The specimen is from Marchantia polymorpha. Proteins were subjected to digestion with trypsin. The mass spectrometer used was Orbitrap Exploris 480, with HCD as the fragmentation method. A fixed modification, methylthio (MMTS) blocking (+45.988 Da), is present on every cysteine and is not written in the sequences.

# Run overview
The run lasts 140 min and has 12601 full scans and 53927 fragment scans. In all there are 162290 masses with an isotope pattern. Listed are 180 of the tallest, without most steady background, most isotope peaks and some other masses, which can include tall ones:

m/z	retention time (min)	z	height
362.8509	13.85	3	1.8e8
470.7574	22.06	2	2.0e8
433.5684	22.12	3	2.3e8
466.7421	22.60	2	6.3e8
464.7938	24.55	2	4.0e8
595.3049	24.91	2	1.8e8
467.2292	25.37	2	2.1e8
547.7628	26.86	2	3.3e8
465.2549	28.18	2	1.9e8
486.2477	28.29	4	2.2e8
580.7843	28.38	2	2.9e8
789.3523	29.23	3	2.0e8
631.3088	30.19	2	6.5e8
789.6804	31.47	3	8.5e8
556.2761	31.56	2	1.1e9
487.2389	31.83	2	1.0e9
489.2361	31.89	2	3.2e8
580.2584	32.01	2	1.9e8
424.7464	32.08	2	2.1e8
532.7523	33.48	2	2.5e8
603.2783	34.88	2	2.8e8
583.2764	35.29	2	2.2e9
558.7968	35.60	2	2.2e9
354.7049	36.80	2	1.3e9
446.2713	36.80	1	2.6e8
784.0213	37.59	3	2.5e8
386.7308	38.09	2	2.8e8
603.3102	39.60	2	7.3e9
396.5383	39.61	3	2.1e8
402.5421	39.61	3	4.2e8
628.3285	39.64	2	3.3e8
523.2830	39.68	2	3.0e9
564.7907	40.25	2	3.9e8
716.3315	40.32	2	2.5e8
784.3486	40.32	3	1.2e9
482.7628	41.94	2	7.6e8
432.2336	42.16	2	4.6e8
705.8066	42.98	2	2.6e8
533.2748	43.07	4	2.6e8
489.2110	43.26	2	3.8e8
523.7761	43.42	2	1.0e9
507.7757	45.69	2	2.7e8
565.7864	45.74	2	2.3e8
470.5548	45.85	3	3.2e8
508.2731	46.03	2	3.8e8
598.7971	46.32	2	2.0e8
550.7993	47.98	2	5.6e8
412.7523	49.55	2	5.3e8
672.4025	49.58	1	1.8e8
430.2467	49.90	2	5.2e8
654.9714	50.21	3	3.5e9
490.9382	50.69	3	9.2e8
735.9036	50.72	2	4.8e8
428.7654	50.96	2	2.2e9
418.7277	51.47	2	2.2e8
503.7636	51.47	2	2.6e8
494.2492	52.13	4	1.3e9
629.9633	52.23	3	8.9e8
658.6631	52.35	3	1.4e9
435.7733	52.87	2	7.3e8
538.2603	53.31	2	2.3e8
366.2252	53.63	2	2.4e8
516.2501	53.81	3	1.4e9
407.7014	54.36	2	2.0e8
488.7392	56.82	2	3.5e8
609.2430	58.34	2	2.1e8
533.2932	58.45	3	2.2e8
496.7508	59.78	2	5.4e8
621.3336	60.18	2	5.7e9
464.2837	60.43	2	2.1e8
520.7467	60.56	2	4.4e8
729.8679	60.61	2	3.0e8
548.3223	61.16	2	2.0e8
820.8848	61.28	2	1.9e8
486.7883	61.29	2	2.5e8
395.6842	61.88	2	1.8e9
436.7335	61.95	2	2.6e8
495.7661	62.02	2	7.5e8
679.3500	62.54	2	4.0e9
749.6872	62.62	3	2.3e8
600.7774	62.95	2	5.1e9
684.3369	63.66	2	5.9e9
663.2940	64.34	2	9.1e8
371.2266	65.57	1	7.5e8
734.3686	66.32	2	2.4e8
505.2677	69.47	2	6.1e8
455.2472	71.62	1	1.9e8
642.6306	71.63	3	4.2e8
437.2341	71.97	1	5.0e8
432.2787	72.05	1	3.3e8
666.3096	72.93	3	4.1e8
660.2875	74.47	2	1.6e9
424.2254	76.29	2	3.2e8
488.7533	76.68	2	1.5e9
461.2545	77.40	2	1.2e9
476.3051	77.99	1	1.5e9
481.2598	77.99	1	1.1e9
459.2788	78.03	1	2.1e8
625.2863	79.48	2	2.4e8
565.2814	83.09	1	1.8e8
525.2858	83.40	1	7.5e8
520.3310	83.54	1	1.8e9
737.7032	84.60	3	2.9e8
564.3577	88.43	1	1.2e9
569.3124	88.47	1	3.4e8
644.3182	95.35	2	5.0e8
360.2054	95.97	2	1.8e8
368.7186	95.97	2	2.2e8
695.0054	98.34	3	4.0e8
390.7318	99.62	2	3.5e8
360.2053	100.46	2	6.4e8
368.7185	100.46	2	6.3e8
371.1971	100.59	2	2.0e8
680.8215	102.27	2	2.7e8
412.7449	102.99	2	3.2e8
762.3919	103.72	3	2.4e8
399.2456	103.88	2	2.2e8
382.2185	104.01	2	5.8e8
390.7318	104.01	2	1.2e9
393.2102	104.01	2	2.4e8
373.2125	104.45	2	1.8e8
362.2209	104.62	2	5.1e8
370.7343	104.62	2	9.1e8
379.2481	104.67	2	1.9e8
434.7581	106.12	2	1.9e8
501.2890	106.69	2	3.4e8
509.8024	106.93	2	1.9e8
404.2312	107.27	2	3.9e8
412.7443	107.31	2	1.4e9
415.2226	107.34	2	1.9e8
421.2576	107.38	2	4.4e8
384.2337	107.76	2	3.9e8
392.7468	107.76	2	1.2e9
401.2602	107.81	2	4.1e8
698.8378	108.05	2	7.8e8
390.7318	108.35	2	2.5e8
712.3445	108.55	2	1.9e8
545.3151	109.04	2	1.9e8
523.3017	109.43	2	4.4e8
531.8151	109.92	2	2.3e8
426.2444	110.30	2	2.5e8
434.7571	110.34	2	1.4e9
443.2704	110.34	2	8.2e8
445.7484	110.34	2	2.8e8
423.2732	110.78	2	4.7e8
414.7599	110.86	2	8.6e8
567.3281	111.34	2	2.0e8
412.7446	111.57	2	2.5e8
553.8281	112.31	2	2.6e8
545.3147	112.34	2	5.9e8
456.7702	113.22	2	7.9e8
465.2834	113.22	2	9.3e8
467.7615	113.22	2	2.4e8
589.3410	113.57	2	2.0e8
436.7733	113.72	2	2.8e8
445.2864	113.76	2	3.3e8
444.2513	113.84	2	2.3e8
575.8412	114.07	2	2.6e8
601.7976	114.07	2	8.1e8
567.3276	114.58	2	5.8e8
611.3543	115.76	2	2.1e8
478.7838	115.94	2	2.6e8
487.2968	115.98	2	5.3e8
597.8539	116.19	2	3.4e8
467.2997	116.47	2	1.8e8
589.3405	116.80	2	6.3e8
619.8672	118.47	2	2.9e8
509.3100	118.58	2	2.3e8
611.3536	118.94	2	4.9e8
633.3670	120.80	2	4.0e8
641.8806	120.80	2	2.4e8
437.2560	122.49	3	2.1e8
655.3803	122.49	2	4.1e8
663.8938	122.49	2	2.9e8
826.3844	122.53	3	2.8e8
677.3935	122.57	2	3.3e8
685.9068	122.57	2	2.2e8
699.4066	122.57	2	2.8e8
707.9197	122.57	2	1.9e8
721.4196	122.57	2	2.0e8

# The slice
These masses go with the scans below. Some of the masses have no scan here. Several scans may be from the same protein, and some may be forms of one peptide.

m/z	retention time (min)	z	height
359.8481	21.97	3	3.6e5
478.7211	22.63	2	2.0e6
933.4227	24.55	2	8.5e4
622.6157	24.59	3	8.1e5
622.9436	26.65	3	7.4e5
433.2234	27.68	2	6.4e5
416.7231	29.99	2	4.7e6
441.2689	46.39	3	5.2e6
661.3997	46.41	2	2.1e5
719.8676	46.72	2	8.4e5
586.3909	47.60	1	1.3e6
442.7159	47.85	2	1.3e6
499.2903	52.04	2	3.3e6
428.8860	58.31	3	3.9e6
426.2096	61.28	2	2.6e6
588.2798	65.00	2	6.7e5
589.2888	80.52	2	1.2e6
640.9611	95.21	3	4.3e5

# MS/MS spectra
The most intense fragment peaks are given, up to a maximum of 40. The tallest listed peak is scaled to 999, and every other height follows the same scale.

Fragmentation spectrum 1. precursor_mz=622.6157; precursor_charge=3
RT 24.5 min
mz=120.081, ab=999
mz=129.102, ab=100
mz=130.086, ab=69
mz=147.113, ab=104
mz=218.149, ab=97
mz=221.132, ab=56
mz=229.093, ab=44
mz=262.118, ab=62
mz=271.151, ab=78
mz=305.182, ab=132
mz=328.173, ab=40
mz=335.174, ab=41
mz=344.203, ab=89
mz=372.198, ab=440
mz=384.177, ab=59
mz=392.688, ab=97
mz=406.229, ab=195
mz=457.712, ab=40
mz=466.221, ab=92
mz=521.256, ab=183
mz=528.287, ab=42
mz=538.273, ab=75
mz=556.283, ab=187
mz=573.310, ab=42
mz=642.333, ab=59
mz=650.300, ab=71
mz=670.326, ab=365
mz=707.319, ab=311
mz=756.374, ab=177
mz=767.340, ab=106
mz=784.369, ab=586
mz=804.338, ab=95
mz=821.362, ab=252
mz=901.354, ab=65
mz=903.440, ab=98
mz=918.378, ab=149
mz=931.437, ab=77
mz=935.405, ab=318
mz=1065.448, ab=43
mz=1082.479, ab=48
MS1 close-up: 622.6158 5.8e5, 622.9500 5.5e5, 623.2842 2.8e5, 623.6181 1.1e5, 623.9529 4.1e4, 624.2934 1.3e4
Peaks accounted for: 120.081 -> imm(F); 129.102 -> y1-H2O; 130.086 -> y1-NH3; 147.113 -> y1; 218.149 -> y2; 229.093 -> int(NN); 262.118 -> int(NF); 271.151 -> b2; 305.182 -> y3; 344.203 -> a3; 372.198 -> b3; 384.177 -> b7-NH3^2+; 392.688 -> b7^2+; 406.229 -> y4; 457.712 -> b8-NH3^2+; 466.221 -> b8^2+; 521.256 -> y5; 528.287 -> a5; 538.273 -> b5-H2O; 556.283 -> b5; 642.333 -> a6; 650.300 -> y6; 670.326 -> b6; 707.319 -> y7; 756.374 -> a7; 767.340 -> b7-NH3; 784.369 -> b7; 804.338 -> y8-NH3; 821.362 -> y8; 903.440 -> a8; 918.378 -> y9-NH3; 931.437 -> b8; 935.405 -> y9; 1065.448 -> y10-NH3; 1082.479 -> y10
Leading candidate: RNTPSNNFNNGEDTSAK [0.99]
Source protein: Uncharacterized protein (AXG93_4831s1400, A0A176W8N4)

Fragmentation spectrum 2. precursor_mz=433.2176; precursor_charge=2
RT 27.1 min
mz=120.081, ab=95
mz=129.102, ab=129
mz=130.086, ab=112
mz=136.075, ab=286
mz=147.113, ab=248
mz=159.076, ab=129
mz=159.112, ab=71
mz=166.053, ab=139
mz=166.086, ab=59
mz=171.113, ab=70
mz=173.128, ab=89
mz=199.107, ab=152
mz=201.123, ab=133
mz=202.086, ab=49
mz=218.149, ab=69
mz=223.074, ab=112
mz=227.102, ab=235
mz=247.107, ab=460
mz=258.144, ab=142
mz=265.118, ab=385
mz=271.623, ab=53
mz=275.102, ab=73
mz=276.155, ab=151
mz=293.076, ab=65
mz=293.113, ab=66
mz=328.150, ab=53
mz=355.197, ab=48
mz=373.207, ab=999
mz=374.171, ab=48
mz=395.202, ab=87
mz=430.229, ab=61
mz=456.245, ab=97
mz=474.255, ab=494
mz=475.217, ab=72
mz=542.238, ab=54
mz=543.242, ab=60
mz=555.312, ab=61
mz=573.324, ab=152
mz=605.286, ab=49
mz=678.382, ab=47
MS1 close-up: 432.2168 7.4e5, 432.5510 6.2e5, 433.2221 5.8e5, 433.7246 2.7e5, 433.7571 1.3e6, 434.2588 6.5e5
Peaks accounted for: 129.102 -> y1-H2O; 130.086 -> y1-NH3; 136.075 -> imm(Y); 147.113 -> y1; 171.113 -> int(TP-CO); 173.128 -> int(VT-CO); 199.107 -> int(TP); 201.123 -> int(VT); 227.102 -> int(PE); 258.144 -> y2-H2O; 265.118 -> a2; 275.102 -> b2-H2O; 276.155 -> y2; 293.113 -> b2; 328.150 -> int(TPE); 355.197 -> y3-H2O; 373.207 -> y3; 374.171 -> b3-H2O; 456.245 -> y4-H2O; 474.255 -> y4; 475.217 -> b4-H2O; 555.312 -> y5-H2O; 573.324 -> y5
Leading candidate: EYVTPEK [0.99]
Source protein: Lipoyl synthase, chloroplastic (LIP1P, A0AAF6ATP4)

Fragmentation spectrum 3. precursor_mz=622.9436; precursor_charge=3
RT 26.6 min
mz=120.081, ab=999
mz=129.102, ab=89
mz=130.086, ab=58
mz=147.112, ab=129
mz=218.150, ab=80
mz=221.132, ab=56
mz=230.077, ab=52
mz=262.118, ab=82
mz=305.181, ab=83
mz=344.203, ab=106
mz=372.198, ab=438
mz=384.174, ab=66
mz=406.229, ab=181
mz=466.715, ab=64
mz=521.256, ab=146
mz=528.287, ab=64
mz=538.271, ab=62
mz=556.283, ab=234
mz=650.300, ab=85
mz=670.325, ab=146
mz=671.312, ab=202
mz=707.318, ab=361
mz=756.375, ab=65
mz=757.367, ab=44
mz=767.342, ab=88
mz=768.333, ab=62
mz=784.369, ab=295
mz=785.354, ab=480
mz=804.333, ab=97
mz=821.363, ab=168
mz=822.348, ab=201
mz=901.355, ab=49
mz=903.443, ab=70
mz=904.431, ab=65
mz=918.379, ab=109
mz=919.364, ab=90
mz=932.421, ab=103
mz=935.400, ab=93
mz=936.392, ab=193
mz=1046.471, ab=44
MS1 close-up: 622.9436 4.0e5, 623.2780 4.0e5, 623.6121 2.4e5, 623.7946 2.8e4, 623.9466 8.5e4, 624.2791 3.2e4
Peaks accounted for: 120.081 -> imm(F); 129.102 -> y1-H2O; 130.086 -> y1-NH3; 147.112 -> y1; 218.150 -> y2; 230.077 -> int(NN[Deamidated]); 262.118 -> int(FN); 305.181 -> y3; 344.203 -> a3; 372.198 -> b3; 384.174 -> b7-H2O^2+; 406.229 -> y4; 466.715 -> b8^2+; 521.256 -> y5; 528.287 -> a5; 538.271 -> b5-H2O; 556.283 -> b5; 650.300 -> y6; 670.325 -> b6; 707.318 -> y7; 767.342 -> b7-H2O; 768.333 -> b7-NH3; 785.354 -> b7; 804.333 -> y8-NH3; 821.363 -> y8; 904.431 -> a8; 918.379 -> y9-NH3; 932.421 -> b8; 935.400 -> y9; 1046.471 -> b9
Leading candidate: RNTPSNN[Deamidated]FNNGEDTSAK [0.45]; else RNTPSN[Deamidated]NFNNGEDTSAK [0.40]; else RNTPSNNFNN[Deamidated]GEDTSAK [0.05]
Source protein: Uncharacterized protein (AXG93_4831s1400, A0A176W8N4)

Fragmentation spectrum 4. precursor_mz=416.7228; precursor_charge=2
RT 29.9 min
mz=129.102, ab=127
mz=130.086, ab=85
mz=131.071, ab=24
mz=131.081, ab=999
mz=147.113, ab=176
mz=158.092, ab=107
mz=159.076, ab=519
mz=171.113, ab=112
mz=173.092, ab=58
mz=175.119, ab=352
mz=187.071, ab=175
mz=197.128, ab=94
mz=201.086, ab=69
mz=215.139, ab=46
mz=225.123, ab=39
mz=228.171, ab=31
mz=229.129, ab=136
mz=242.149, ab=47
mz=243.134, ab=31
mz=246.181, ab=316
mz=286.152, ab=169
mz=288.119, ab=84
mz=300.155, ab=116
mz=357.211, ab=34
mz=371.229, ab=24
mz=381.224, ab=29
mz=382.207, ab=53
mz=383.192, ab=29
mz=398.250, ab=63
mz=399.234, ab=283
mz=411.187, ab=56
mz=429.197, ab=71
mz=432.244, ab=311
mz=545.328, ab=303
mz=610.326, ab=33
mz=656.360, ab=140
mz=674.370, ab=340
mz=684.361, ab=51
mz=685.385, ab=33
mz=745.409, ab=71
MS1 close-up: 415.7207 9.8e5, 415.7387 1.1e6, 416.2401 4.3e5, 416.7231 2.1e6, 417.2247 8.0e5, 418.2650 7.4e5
Peaks accounted for: 129.102 -> y1-H2O; 130.086 -> y1-NH3; 131.081 -> a2; 147.113 -> y1; 159.076 -> b2; 171.113 -> int(LG); 173.092 -> int(AE-CO); 187.071 -> int(GE); 201.086 -> int(AE); 215.139 -> int(EL-CO); 225.123 -> int(EL-H2O); 228.171 -> y2-H2O; 243.134 -> int(EL); 246.181 -> y2; 288.119 -> b3; 300.155 -> int(ELG); 357.211 -> y3-H2O; 383.192 -> b4-H2O; 429.197 -> int(ELGE); 432.244 -> y4; 545.328 -> y5; 656.360 -> y6-H2O; 674.370 -> y6; 745.409 -> y7
Leading candidate: SAELGEVK [0.95]
Source protein: Uncharacterized protein (AXG93_4831s1400, A0A176W8N4)

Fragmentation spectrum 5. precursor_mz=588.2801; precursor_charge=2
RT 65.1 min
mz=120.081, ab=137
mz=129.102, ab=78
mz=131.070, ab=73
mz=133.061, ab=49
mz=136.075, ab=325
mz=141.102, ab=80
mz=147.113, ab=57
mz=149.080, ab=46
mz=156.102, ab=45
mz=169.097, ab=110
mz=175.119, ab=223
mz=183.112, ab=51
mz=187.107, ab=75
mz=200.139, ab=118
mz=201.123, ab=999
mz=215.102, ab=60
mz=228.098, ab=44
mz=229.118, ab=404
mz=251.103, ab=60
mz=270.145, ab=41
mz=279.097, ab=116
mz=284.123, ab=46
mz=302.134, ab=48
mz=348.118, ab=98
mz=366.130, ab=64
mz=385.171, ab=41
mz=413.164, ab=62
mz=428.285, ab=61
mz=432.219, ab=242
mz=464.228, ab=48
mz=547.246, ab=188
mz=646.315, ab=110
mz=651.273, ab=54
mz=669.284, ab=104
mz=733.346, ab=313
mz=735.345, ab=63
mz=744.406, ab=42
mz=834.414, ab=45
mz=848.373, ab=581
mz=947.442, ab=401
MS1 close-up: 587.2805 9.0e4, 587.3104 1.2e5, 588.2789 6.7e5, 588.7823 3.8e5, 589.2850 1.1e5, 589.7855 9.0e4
Peaks accounted for: 169.097 -> int(SV-H2O); 175.119 -> y1; 187.107 -> int(SV); 201.123 -> a2; 215.102 -> int(VD); 229.118 -> b2; 284.123 -> int(VDS-H2O); 302.134 -> int(VDS); 432.219 -> y4; 547.246 -> y5; 646.315 -> y6; 733.346 -> y7; 848.373 -> y8; 947.442 -> y9
Leading candidate: DIVDSVDAADR [0.99]
Source protein: glutamate synthase (NADH) (Mp_1g25420, A0AAF6AU64)

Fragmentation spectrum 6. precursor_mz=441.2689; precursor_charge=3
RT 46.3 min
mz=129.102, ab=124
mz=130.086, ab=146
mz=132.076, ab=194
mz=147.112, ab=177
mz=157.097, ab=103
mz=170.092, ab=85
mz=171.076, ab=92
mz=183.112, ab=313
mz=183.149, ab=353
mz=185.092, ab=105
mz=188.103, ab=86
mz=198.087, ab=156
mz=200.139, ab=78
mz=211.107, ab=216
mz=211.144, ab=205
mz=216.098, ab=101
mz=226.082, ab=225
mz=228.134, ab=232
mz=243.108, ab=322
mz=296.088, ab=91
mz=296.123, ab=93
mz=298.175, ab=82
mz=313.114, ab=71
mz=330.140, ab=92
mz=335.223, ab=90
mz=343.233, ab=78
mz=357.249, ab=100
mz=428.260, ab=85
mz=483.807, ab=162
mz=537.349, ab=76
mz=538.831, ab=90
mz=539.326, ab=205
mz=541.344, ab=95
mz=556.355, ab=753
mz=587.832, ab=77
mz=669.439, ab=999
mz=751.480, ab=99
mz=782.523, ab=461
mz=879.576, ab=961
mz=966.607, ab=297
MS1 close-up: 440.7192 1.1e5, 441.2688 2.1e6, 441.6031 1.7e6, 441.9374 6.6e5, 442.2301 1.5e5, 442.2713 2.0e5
Peaks accounted for: 129.102 -> y1-H2O; 130.086 -> y1-NH3; 147.112 -> y1; 157.097 -> int(SP-CO); 183.149 -> int(PL-CO); 185.092 -> int(SP); 188.103 -> int(QS-CO); 198.087 -> int(QS-H2O); 200.139 -> a2; 211.107 -> b2-NH3; 211.144 -> int(PL); 216.098 -> int(QS); 228.134 -> b2; 243.108 -> int(NQ); 298.175 -> int(SPL); 330.140 -> int(NQS); 335.223 -> y6^2+; 343.233 -> y3; 483.807 -> y9^2+; 537.349 -> int(PLLGR); 538.831 -> y10-H2O^2+; 539.326 -> y5-NH3; 556.355 -> y5; 669.439 -> y6; 782.523 -> y7; 879.576 -> y8; 966.607 -> y9
Leading candidate: LNQSPLLGRPVK [0.99]
Source protein: Uncharacterized protein (AXG93_4831s1400, A0A176W8N4)

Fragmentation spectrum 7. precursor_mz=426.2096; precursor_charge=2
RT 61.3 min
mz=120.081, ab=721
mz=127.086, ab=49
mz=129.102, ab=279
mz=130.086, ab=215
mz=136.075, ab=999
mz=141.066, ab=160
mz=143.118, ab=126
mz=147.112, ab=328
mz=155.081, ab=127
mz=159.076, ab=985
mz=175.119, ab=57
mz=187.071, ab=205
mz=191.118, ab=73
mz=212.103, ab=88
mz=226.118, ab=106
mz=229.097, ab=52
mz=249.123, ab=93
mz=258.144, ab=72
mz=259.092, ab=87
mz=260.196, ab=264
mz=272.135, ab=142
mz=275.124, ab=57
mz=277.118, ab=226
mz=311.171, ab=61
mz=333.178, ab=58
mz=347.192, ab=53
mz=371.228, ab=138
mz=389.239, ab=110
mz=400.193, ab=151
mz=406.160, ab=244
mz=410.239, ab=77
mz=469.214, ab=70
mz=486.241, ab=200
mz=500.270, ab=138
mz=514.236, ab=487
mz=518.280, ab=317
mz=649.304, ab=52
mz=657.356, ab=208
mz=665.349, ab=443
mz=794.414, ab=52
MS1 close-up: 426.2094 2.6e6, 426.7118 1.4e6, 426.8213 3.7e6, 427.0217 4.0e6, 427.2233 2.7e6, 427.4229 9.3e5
Peaks accounted for: 120.081 -> imm(F); 129.102 -> y1-H2O; 130.086 -> y1-NH3; 147.112 -> y1; 159.076 -> a2; 187.071 -> b2; 249.123 -> int(FE-CO); 259.092 -> int(EE); 260.196 -> y2; 277.118 -> int(FE); 333.178 -> y5^2+; 371.228 -> y3-H2O; 389.239 -> y3; 406.160 -> int(FEE); 500.270 -> y4-H2O; 518.280 -> y4; 665.349 -> y5
Leading candidate: DAFEELK [0.98]
Source protein: glutamate synthase (NADH) (Mp_1g25420, A0AAF6AU64)
Apparently also in the isolation window: RDQNYPGAIAIHHPNVAEK (5+, m/z 426.82): 272.135 -> b2; 347.192 -> y3; 400.193 -> b3; 514.236 -> b4; 657.356 -> y6; 794.414 -> y7

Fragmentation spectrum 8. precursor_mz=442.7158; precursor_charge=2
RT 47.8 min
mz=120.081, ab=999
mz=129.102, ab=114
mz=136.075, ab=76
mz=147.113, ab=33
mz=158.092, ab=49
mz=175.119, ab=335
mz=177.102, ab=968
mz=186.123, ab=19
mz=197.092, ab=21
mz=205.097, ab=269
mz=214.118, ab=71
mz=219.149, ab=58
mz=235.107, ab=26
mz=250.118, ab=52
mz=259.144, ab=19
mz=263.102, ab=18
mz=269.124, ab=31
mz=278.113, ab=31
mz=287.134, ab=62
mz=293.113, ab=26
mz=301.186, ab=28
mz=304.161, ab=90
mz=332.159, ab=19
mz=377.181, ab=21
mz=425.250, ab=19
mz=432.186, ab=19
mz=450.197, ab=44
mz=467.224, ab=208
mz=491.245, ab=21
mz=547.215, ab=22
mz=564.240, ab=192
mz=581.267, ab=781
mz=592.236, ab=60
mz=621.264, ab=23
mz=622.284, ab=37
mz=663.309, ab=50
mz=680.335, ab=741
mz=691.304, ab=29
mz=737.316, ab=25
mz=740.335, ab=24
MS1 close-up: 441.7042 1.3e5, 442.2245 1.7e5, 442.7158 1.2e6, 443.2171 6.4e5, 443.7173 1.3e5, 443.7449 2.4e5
Peaks accounted for: 120.081 -> imm(F); 136.075 -> imm(Y); 158.092 -> y1-NH3; 175.119 -> y1; 177.102 -> a2; 186.123 -> int(VN-CO); 205.097 -> b2; 214.118 -> int(VN); 250.118 -> int(NY-CO); 278.113 -> int(NY); 287.134 -> y2-NH3; 293.113 -> int(YE); 304.161 -> b3; 332.159 -> y5-NH3^2+; 377.181 -> int(VNY); 450.197 -> y3-NH3; 467.224 -> y3; 564.240 -> b5-NH3; 581.267 -> b5; 663.309 -> y5-NH3; 680.335 -> y5
Leading candidate: GFVNYER [0.99]
Source protein: glutamate synthase (NADH) (Mp_1g25420, A0AAF6AU64)

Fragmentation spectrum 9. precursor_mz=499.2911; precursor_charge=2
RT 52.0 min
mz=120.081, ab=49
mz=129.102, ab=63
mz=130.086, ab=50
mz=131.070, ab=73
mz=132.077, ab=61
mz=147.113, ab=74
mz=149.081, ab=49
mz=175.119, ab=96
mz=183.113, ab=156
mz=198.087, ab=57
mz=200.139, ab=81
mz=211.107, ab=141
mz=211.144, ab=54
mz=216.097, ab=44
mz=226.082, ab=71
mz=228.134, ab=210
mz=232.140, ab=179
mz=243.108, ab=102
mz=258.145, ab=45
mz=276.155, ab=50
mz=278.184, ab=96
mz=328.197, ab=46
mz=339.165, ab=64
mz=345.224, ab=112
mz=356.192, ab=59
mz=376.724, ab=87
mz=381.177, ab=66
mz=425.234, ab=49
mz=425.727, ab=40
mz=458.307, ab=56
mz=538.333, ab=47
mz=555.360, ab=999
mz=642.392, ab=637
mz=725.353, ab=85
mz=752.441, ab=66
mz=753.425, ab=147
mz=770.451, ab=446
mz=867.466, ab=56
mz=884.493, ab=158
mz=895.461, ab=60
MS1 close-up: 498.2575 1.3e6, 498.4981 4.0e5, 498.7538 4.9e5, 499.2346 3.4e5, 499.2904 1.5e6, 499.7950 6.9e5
Compared with scan 6, the neutral mass is about 324.22 Da lighter. Shared peaks include scan 6's b2. Moved by the same mass: scan 6's y5 to 232.140 (y2 here), y6 to 345.224 (y3 here), y7 to 458.307 (y4 here), y8 to 555.360 (y5 here), y9 to 642.392 (y6 here).
Peaks accounted for: 175.119 -> y1; 198.087 -> int(QS-H2O); 200.139 -> a2; 211.107 -> b2-NH3; 211.144 -> int(PL); 216.097 -> int(QS); 228.134 -> b2; 232.140 -> y2; 243.108 -> int(NQ); 278.184 -> y5^2+; 328.197 -> a3; 339.165 -> b3-NH3; 345.224 -> y3; 356.192 -> b3; 376.724 -> y7-H2O^2+; 458.307 -> y4; 538.333 -> y5-NH3; 555.360 -> y5; 642.392 -> y6; 752.441 -> y7-H2O; 753.425 -> y7-NH3; 770.451 -> y7; 867.466 -> y8-NH3; 884.493 -> y8
Leading candidate: LNQSPLLGR [0.99]
Source protein: Uncharacterized protein (AXG93_4831s1400, A0A176W8N4)

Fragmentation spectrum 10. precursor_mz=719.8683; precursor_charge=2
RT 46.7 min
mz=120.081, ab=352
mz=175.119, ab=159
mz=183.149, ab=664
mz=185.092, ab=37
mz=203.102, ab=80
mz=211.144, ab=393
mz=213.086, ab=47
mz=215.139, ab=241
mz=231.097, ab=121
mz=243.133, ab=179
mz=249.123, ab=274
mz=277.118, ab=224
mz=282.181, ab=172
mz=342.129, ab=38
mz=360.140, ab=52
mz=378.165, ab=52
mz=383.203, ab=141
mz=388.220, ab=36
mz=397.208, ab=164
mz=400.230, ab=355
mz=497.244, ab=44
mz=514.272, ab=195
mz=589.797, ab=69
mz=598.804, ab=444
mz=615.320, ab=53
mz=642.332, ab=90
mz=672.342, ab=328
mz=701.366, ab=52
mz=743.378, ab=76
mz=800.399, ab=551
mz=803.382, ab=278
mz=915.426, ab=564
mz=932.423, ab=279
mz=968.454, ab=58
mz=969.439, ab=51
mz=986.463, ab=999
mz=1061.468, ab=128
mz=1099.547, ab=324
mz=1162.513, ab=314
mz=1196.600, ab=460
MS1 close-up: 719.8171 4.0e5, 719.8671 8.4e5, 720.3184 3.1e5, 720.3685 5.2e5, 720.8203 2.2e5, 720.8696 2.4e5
Peaks accounted for: 175.119 -> y1; 183.149 -> int(PL-CO); 211.144 -> int(PL); 215.139 -> a2; 243.133 -> b2; 282.181 -> int(PLA); 383.203 -> y3-NH3; 397.208 -> int(PLAD); 400.230 -> y3; 497.244 -> y4-NH3; 514.272 -> y4; 589.797 -> y11-H2O^2+; 598.804 -> y11^2+; 642.332 -> y5; 743.378 -> y6; 800.399 -> y7; 915.426 -> y8; 968.454 -> y9-H2O; 969.439 -> y9-NH3; 986.463 -> y9; 1099.547 -> y10; 1196.600 -> y11
Leading candidate: LEPLADGTQNPQR [0.99]
Source protein: glutamate synthase (NADH) (Mp_1g25420, A0AAF6AU64)

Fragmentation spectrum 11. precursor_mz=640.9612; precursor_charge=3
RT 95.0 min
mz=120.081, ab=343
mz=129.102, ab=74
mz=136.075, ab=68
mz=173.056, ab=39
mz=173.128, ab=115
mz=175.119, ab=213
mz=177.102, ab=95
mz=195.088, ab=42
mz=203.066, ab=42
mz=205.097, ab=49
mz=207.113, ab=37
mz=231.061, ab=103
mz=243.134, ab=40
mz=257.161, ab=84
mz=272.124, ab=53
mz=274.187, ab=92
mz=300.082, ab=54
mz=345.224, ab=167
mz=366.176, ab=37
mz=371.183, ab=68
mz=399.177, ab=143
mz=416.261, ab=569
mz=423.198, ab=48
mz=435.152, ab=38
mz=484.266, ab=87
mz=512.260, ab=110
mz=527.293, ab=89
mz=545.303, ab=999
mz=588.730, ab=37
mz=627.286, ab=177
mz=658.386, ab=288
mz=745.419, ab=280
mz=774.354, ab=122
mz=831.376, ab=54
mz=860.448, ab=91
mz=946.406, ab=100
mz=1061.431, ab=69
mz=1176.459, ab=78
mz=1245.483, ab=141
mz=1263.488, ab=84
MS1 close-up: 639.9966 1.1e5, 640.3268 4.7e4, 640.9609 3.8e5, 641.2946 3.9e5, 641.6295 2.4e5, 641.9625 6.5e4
Peaks accounted for: 120.081 -> imm(F); 173.056 -> int(GD); 175.119 -> y1; 177.102 -> a2; 195.088 -> int(GH); 203.066 -> int(DS); 205.097 -> b2; 231.061 -> int(DD); 243.134 -> int(LE); 257.161 -> y2-NH3; 272.124 -> int(EAA); 274.187 -> y2; 345.224 -> y3; 366.176 -> int(HID); 371.183 -> a4; 399.177 -> b4; 416.261 -> y4; 423.198 -> int(GHID); 435.152 -> int(DFGD); 484.266 -> a5; 512.260 -> b5; 527.293 -> y5-H2O; 545.303 -> y5; 588.730 -> b11^2+; 627.286 -> b6; 658.386 -> y6; 745.419 -> y7; 774.354 -> b7; 831.376 -> b8; 860.448 -> y8; 946.406 -> b9; 1061.431 -> b10; 1176.459 -> b11; 1245.483 -> b12-H2O; 1263.488 -> b12
Leading candidate: GFGHIDFGDDDSLEAAVR [0.99]
Source protein: Uncharacterized protein (AXG93_4831s1400, A0A176W8N4)

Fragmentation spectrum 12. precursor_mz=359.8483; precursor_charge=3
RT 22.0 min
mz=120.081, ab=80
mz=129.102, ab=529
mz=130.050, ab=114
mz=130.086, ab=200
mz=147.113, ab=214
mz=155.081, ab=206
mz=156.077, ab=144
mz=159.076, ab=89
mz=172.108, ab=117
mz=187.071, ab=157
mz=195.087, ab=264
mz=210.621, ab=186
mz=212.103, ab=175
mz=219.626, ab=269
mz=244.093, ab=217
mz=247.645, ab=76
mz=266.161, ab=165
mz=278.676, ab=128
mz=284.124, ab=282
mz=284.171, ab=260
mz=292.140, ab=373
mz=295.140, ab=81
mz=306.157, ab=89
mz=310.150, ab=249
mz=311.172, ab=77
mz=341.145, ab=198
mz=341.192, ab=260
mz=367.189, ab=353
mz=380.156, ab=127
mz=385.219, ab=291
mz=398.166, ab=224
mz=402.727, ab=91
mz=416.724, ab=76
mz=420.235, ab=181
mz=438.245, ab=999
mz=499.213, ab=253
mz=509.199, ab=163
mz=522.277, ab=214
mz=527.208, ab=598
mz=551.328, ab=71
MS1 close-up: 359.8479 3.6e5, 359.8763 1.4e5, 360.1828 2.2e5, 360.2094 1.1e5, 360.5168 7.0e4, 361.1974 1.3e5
Peaks accounted for: 129.102 -> y1-H2O; 130.086 -> y1-NH3; 147.113 -> y1; 155.081 -> b2; 159.076 -> int(GE-CO); 187.071 -> int(GE); 195.087 -> int(GH); 219.626 -> y4^2+; 244.093 -> int(GEG); 266.161 -> y2-H2O; 284.124 -> b3; 284.171 -> y2; 292.140 -> int(PGH); 341.145 -> b4; 341.192 -> y3; 380.156 -> b5-H2O; 398.166 -> b5; 420.235 -> y4-H2O; 438.245 -> y4; 499.213 -> a6; 509.199 -> b6-H2O; 527.208 -> b6; 551.328 -> y5
Leading candidate: PGEGGELPGHK [0.99]
Source protein: glutamate synthase (NADH) (Mp_1g25420, A0AAF6AU64)

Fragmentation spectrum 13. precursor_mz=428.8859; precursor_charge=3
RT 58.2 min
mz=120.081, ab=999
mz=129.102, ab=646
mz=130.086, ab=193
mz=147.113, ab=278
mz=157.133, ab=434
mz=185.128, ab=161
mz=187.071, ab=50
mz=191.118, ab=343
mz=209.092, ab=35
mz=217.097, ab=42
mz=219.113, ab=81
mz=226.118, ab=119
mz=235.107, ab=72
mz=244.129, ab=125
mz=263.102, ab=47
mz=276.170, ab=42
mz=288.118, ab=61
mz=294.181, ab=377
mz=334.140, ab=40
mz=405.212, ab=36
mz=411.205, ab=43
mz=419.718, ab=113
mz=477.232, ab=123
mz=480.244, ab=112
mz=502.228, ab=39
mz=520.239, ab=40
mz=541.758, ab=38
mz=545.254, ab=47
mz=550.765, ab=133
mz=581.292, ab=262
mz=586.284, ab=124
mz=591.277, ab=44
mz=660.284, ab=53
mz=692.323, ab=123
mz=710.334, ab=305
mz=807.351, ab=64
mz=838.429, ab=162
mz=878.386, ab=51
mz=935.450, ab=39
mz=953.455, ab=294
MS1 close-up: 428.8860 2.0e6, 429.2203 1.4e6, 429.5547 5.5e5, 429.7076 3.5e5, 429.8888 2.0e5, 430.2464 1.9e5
Peaks accounted for: 120.081 -> imm(F); 129.102 -> y1-H2O; 130.086 -> y1-NH3; 147.113 -> y1; 157.133 -> a2; 185.128 -> b2; 187.071 -> int(GE); 191.118 -> int(AF-CO); 219.113 -> int(AF); 235.107 -> int(FD-CO); 244.129 -> int(DK); 263.102 -> int(FD); 276.170 -> y2-H2O; 288.118 -> int(ETG); 294.181 -> y2; 334.140 -> int(AFD); 405.212 -> y3-H2O; 411.205 -> y7-NH3^2+; 419.718 -> y7^2+; 477.232 -> y8^2+; 480.244 -> y4; 520.239 -> int(FDKE); 541.758 -> y9-H2O^2+; 550.765 -> y9^2+; 581.292 -> y5; 586.284 -> y10^2+; 692.323 -> y6-H2O; 710.334 -> y6; 838.429 -> y7; 935.450 -> y8-H2O; 953.455 -> y8
Leading candidate: LAFDKETGEFK [0.99]
Source protein: Uncharacterized protein (AXG93_4831s1400, A0A176W8N4)

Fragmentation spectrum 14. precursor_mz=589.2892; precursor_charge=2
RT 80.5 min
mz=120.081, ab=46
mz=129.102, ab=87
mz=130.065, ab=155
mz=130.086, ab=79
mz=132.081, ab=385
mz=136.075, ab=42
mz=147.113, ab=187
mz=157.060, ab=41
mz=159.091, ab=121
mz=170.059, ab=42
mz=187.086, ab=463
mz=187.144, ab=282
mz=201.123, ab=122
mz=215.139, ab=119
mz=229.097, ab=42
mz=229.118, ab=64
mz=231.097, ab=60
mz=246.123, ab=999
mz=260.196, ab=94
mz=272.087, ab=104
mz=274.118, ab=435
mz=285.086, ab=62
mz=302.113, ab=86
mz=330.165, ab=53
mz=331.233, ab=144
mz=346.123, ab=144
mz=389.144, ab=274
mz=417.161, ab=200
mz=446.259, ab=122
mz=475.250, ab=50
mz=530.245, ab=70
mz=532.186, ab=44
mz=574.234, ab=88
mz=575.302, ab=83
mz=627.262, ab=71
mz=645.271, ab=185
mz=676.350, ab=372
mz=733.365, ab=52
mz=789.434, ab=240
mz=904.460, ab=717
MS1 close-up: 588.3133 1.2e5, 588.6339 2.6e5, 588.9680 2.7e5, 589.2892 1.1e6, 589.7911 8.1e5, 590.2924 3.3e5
Peaks accounted for: 129.102 -> y1-H2O; 130.086 -> y1-NH3; 147.113 -> y1; 159.091 -> imm(W); 187.144 -> int(IT-CO); 201.123 -> int(DI-CO); 215.139 -> int(IT); 229.118 -> int(DI); 231.097 -> int(TE); 246.123 -> a2; 260.196 -> y2; 274.118 -> b2; 302.113 -> int(WD); 330.165 -> y6-NH3^2+; 331.233 -> y3; 346.123 -> int(TED); 389.144 -> b3; 417.161 -> int(TEDA); 446.259 -> y4; 575.302 -> y5; 676.350 -> y6; 789.434 -> y7; 904.460 -> y8
Leading candidate: SWDITEDAIK [0.99]
Source protein: Uncharacterized protein (AXG93_4831s1400, A0A176W8N4)

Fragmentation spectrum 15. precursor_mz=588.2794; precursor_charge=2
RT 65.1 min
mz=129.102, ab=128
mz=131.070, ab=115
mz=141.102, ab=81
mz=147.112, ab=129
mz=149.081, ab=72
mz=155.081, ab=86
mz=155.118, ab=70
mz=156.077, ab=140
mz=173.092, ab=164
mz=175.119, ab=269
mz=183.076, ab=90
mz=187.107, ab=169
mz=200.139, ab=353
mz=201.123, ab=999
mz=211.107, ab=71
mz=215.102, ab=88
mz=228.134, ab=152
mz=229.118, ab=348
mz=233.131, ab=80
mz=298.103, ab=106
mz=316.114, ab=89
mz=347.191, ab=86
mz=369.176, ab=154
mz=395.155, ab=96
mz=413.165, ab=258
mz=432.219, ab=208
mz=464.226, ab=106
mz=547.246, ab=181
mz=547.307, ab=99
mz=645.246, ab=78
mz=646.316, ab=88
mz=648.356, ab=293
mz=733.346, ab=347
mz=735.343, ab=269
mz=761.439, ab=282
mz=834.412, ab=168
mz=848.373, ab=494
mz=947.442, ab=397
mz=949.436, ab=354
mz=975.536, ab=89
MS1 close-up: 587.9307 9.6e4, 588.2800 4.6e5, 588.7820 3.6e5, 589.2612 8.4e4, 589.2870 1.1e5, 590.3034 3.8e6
Same precursor as scan 5 and at about the same time. Recurring here: scan 5's b2, y1, y4, y5, y6, y7, y8 and y9.
Peaks accounted for: 175.119 -> y1; 187.107 -> int(SV); 201.123 -> a2; 211.107 -> b2-H2O; 215.102 -> int(VD); 229.118 -> b2; 432.219 -> y4; 547.246 -> y5; 646.316 -> y6; 733.346 -> y7; 848.373 -> y8; 947.442 -> y9
Leading candidate: DIVDSVDAADR [0.99]
Source protein: glutamate synthase (NADH) (Mp_1g25420, A0AAF6AU64)
Apparently also in the isolation window: EADVITSIAEK (2+, m/z 588.31): 147.112 -> y1; 316.114 -> b3; 347.191 -> y3; 547.307 -> y5; 648.356 -> y6; 761.439 -> y7; 975.536 -> y9

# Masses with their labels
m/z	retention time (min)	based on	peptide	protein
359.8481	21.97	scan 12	PGEGGELPGHK	glutamate synthase (NADH) (A0AAF6AU64)
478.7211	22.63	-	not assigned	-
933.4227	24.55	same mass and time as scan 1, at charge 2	RNTPSNNFNNGEDTSAK	Uncharacterized protein (A0A176W8N4)
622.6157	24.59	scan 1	RNTPSNNFNNGEDTSAK	Uncharacterized protein (A0A176W8N4)
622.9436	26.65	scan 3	RNTPSNN[Deamidated]FNNGEDTSAK (site uncertain)	Uncharacterized protein (A0A176W8N4)
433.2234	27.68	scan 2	EYVTPEK	LIP1P
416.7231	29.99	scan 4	SAELGEVK	Uncharacterized protein (A0A176W8N4)
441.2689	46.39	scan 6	LNQSPLLGRPVK	Uncharacterized protein (A0A176W8N4)
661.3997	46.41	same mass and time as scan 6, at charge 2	LNQSPLLGRPVK	Uncharacterized protein (A0A176W8N4)
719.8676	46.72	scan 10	LEPLADGTQNPQR	glutamate synthase (NADH) (A0AAF6AU64)
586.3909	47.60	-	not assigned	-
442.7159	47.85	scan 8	GFVNYER	glutamate synthase (NADH) (A0AAF6AU64)
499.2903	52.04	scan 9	LNQSPLLGR	Uncharacterized protein (A0A176W8N4)
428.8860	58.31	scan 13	LAFDKETGEFK	Uncharacterized protein (A0A176W8N4)
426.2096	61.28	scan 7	DAFEELK	glutamate synthase (NADH) (A0AAF6AU64)
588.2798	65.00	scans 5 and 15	DIVDSVDAADR	glutamate synthase (NADH) (A0AAF6AU64)
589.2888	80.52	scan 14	SWDITEDAIK	Uncharacterized protein (A0A176W8N4)
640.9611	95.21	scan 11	GFGHIDFGDDDSLEAAVR	Uncharacterized protein (A0A176W8N4)

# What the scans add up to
- Scans 1, 3, 4, 6, 9, 11, 13 and 14: 7 peptides of Uncharacterized protein (AXG93_4831s1400, A0A176W8N4). These scans cover residues 327-334, 348-357, 374-414 and 422-438 of its 477 residues.
- Scans 5, 7, 8, 10, 12 and 15: 5 peptides of glutamate synthase (NADH) (Mp_1g25420, A0AAF6AU64). These scans cover residues 578-588, 1079-1091, 1125-1135, 1681-1687 and 1747-1753 of its 2331 residues.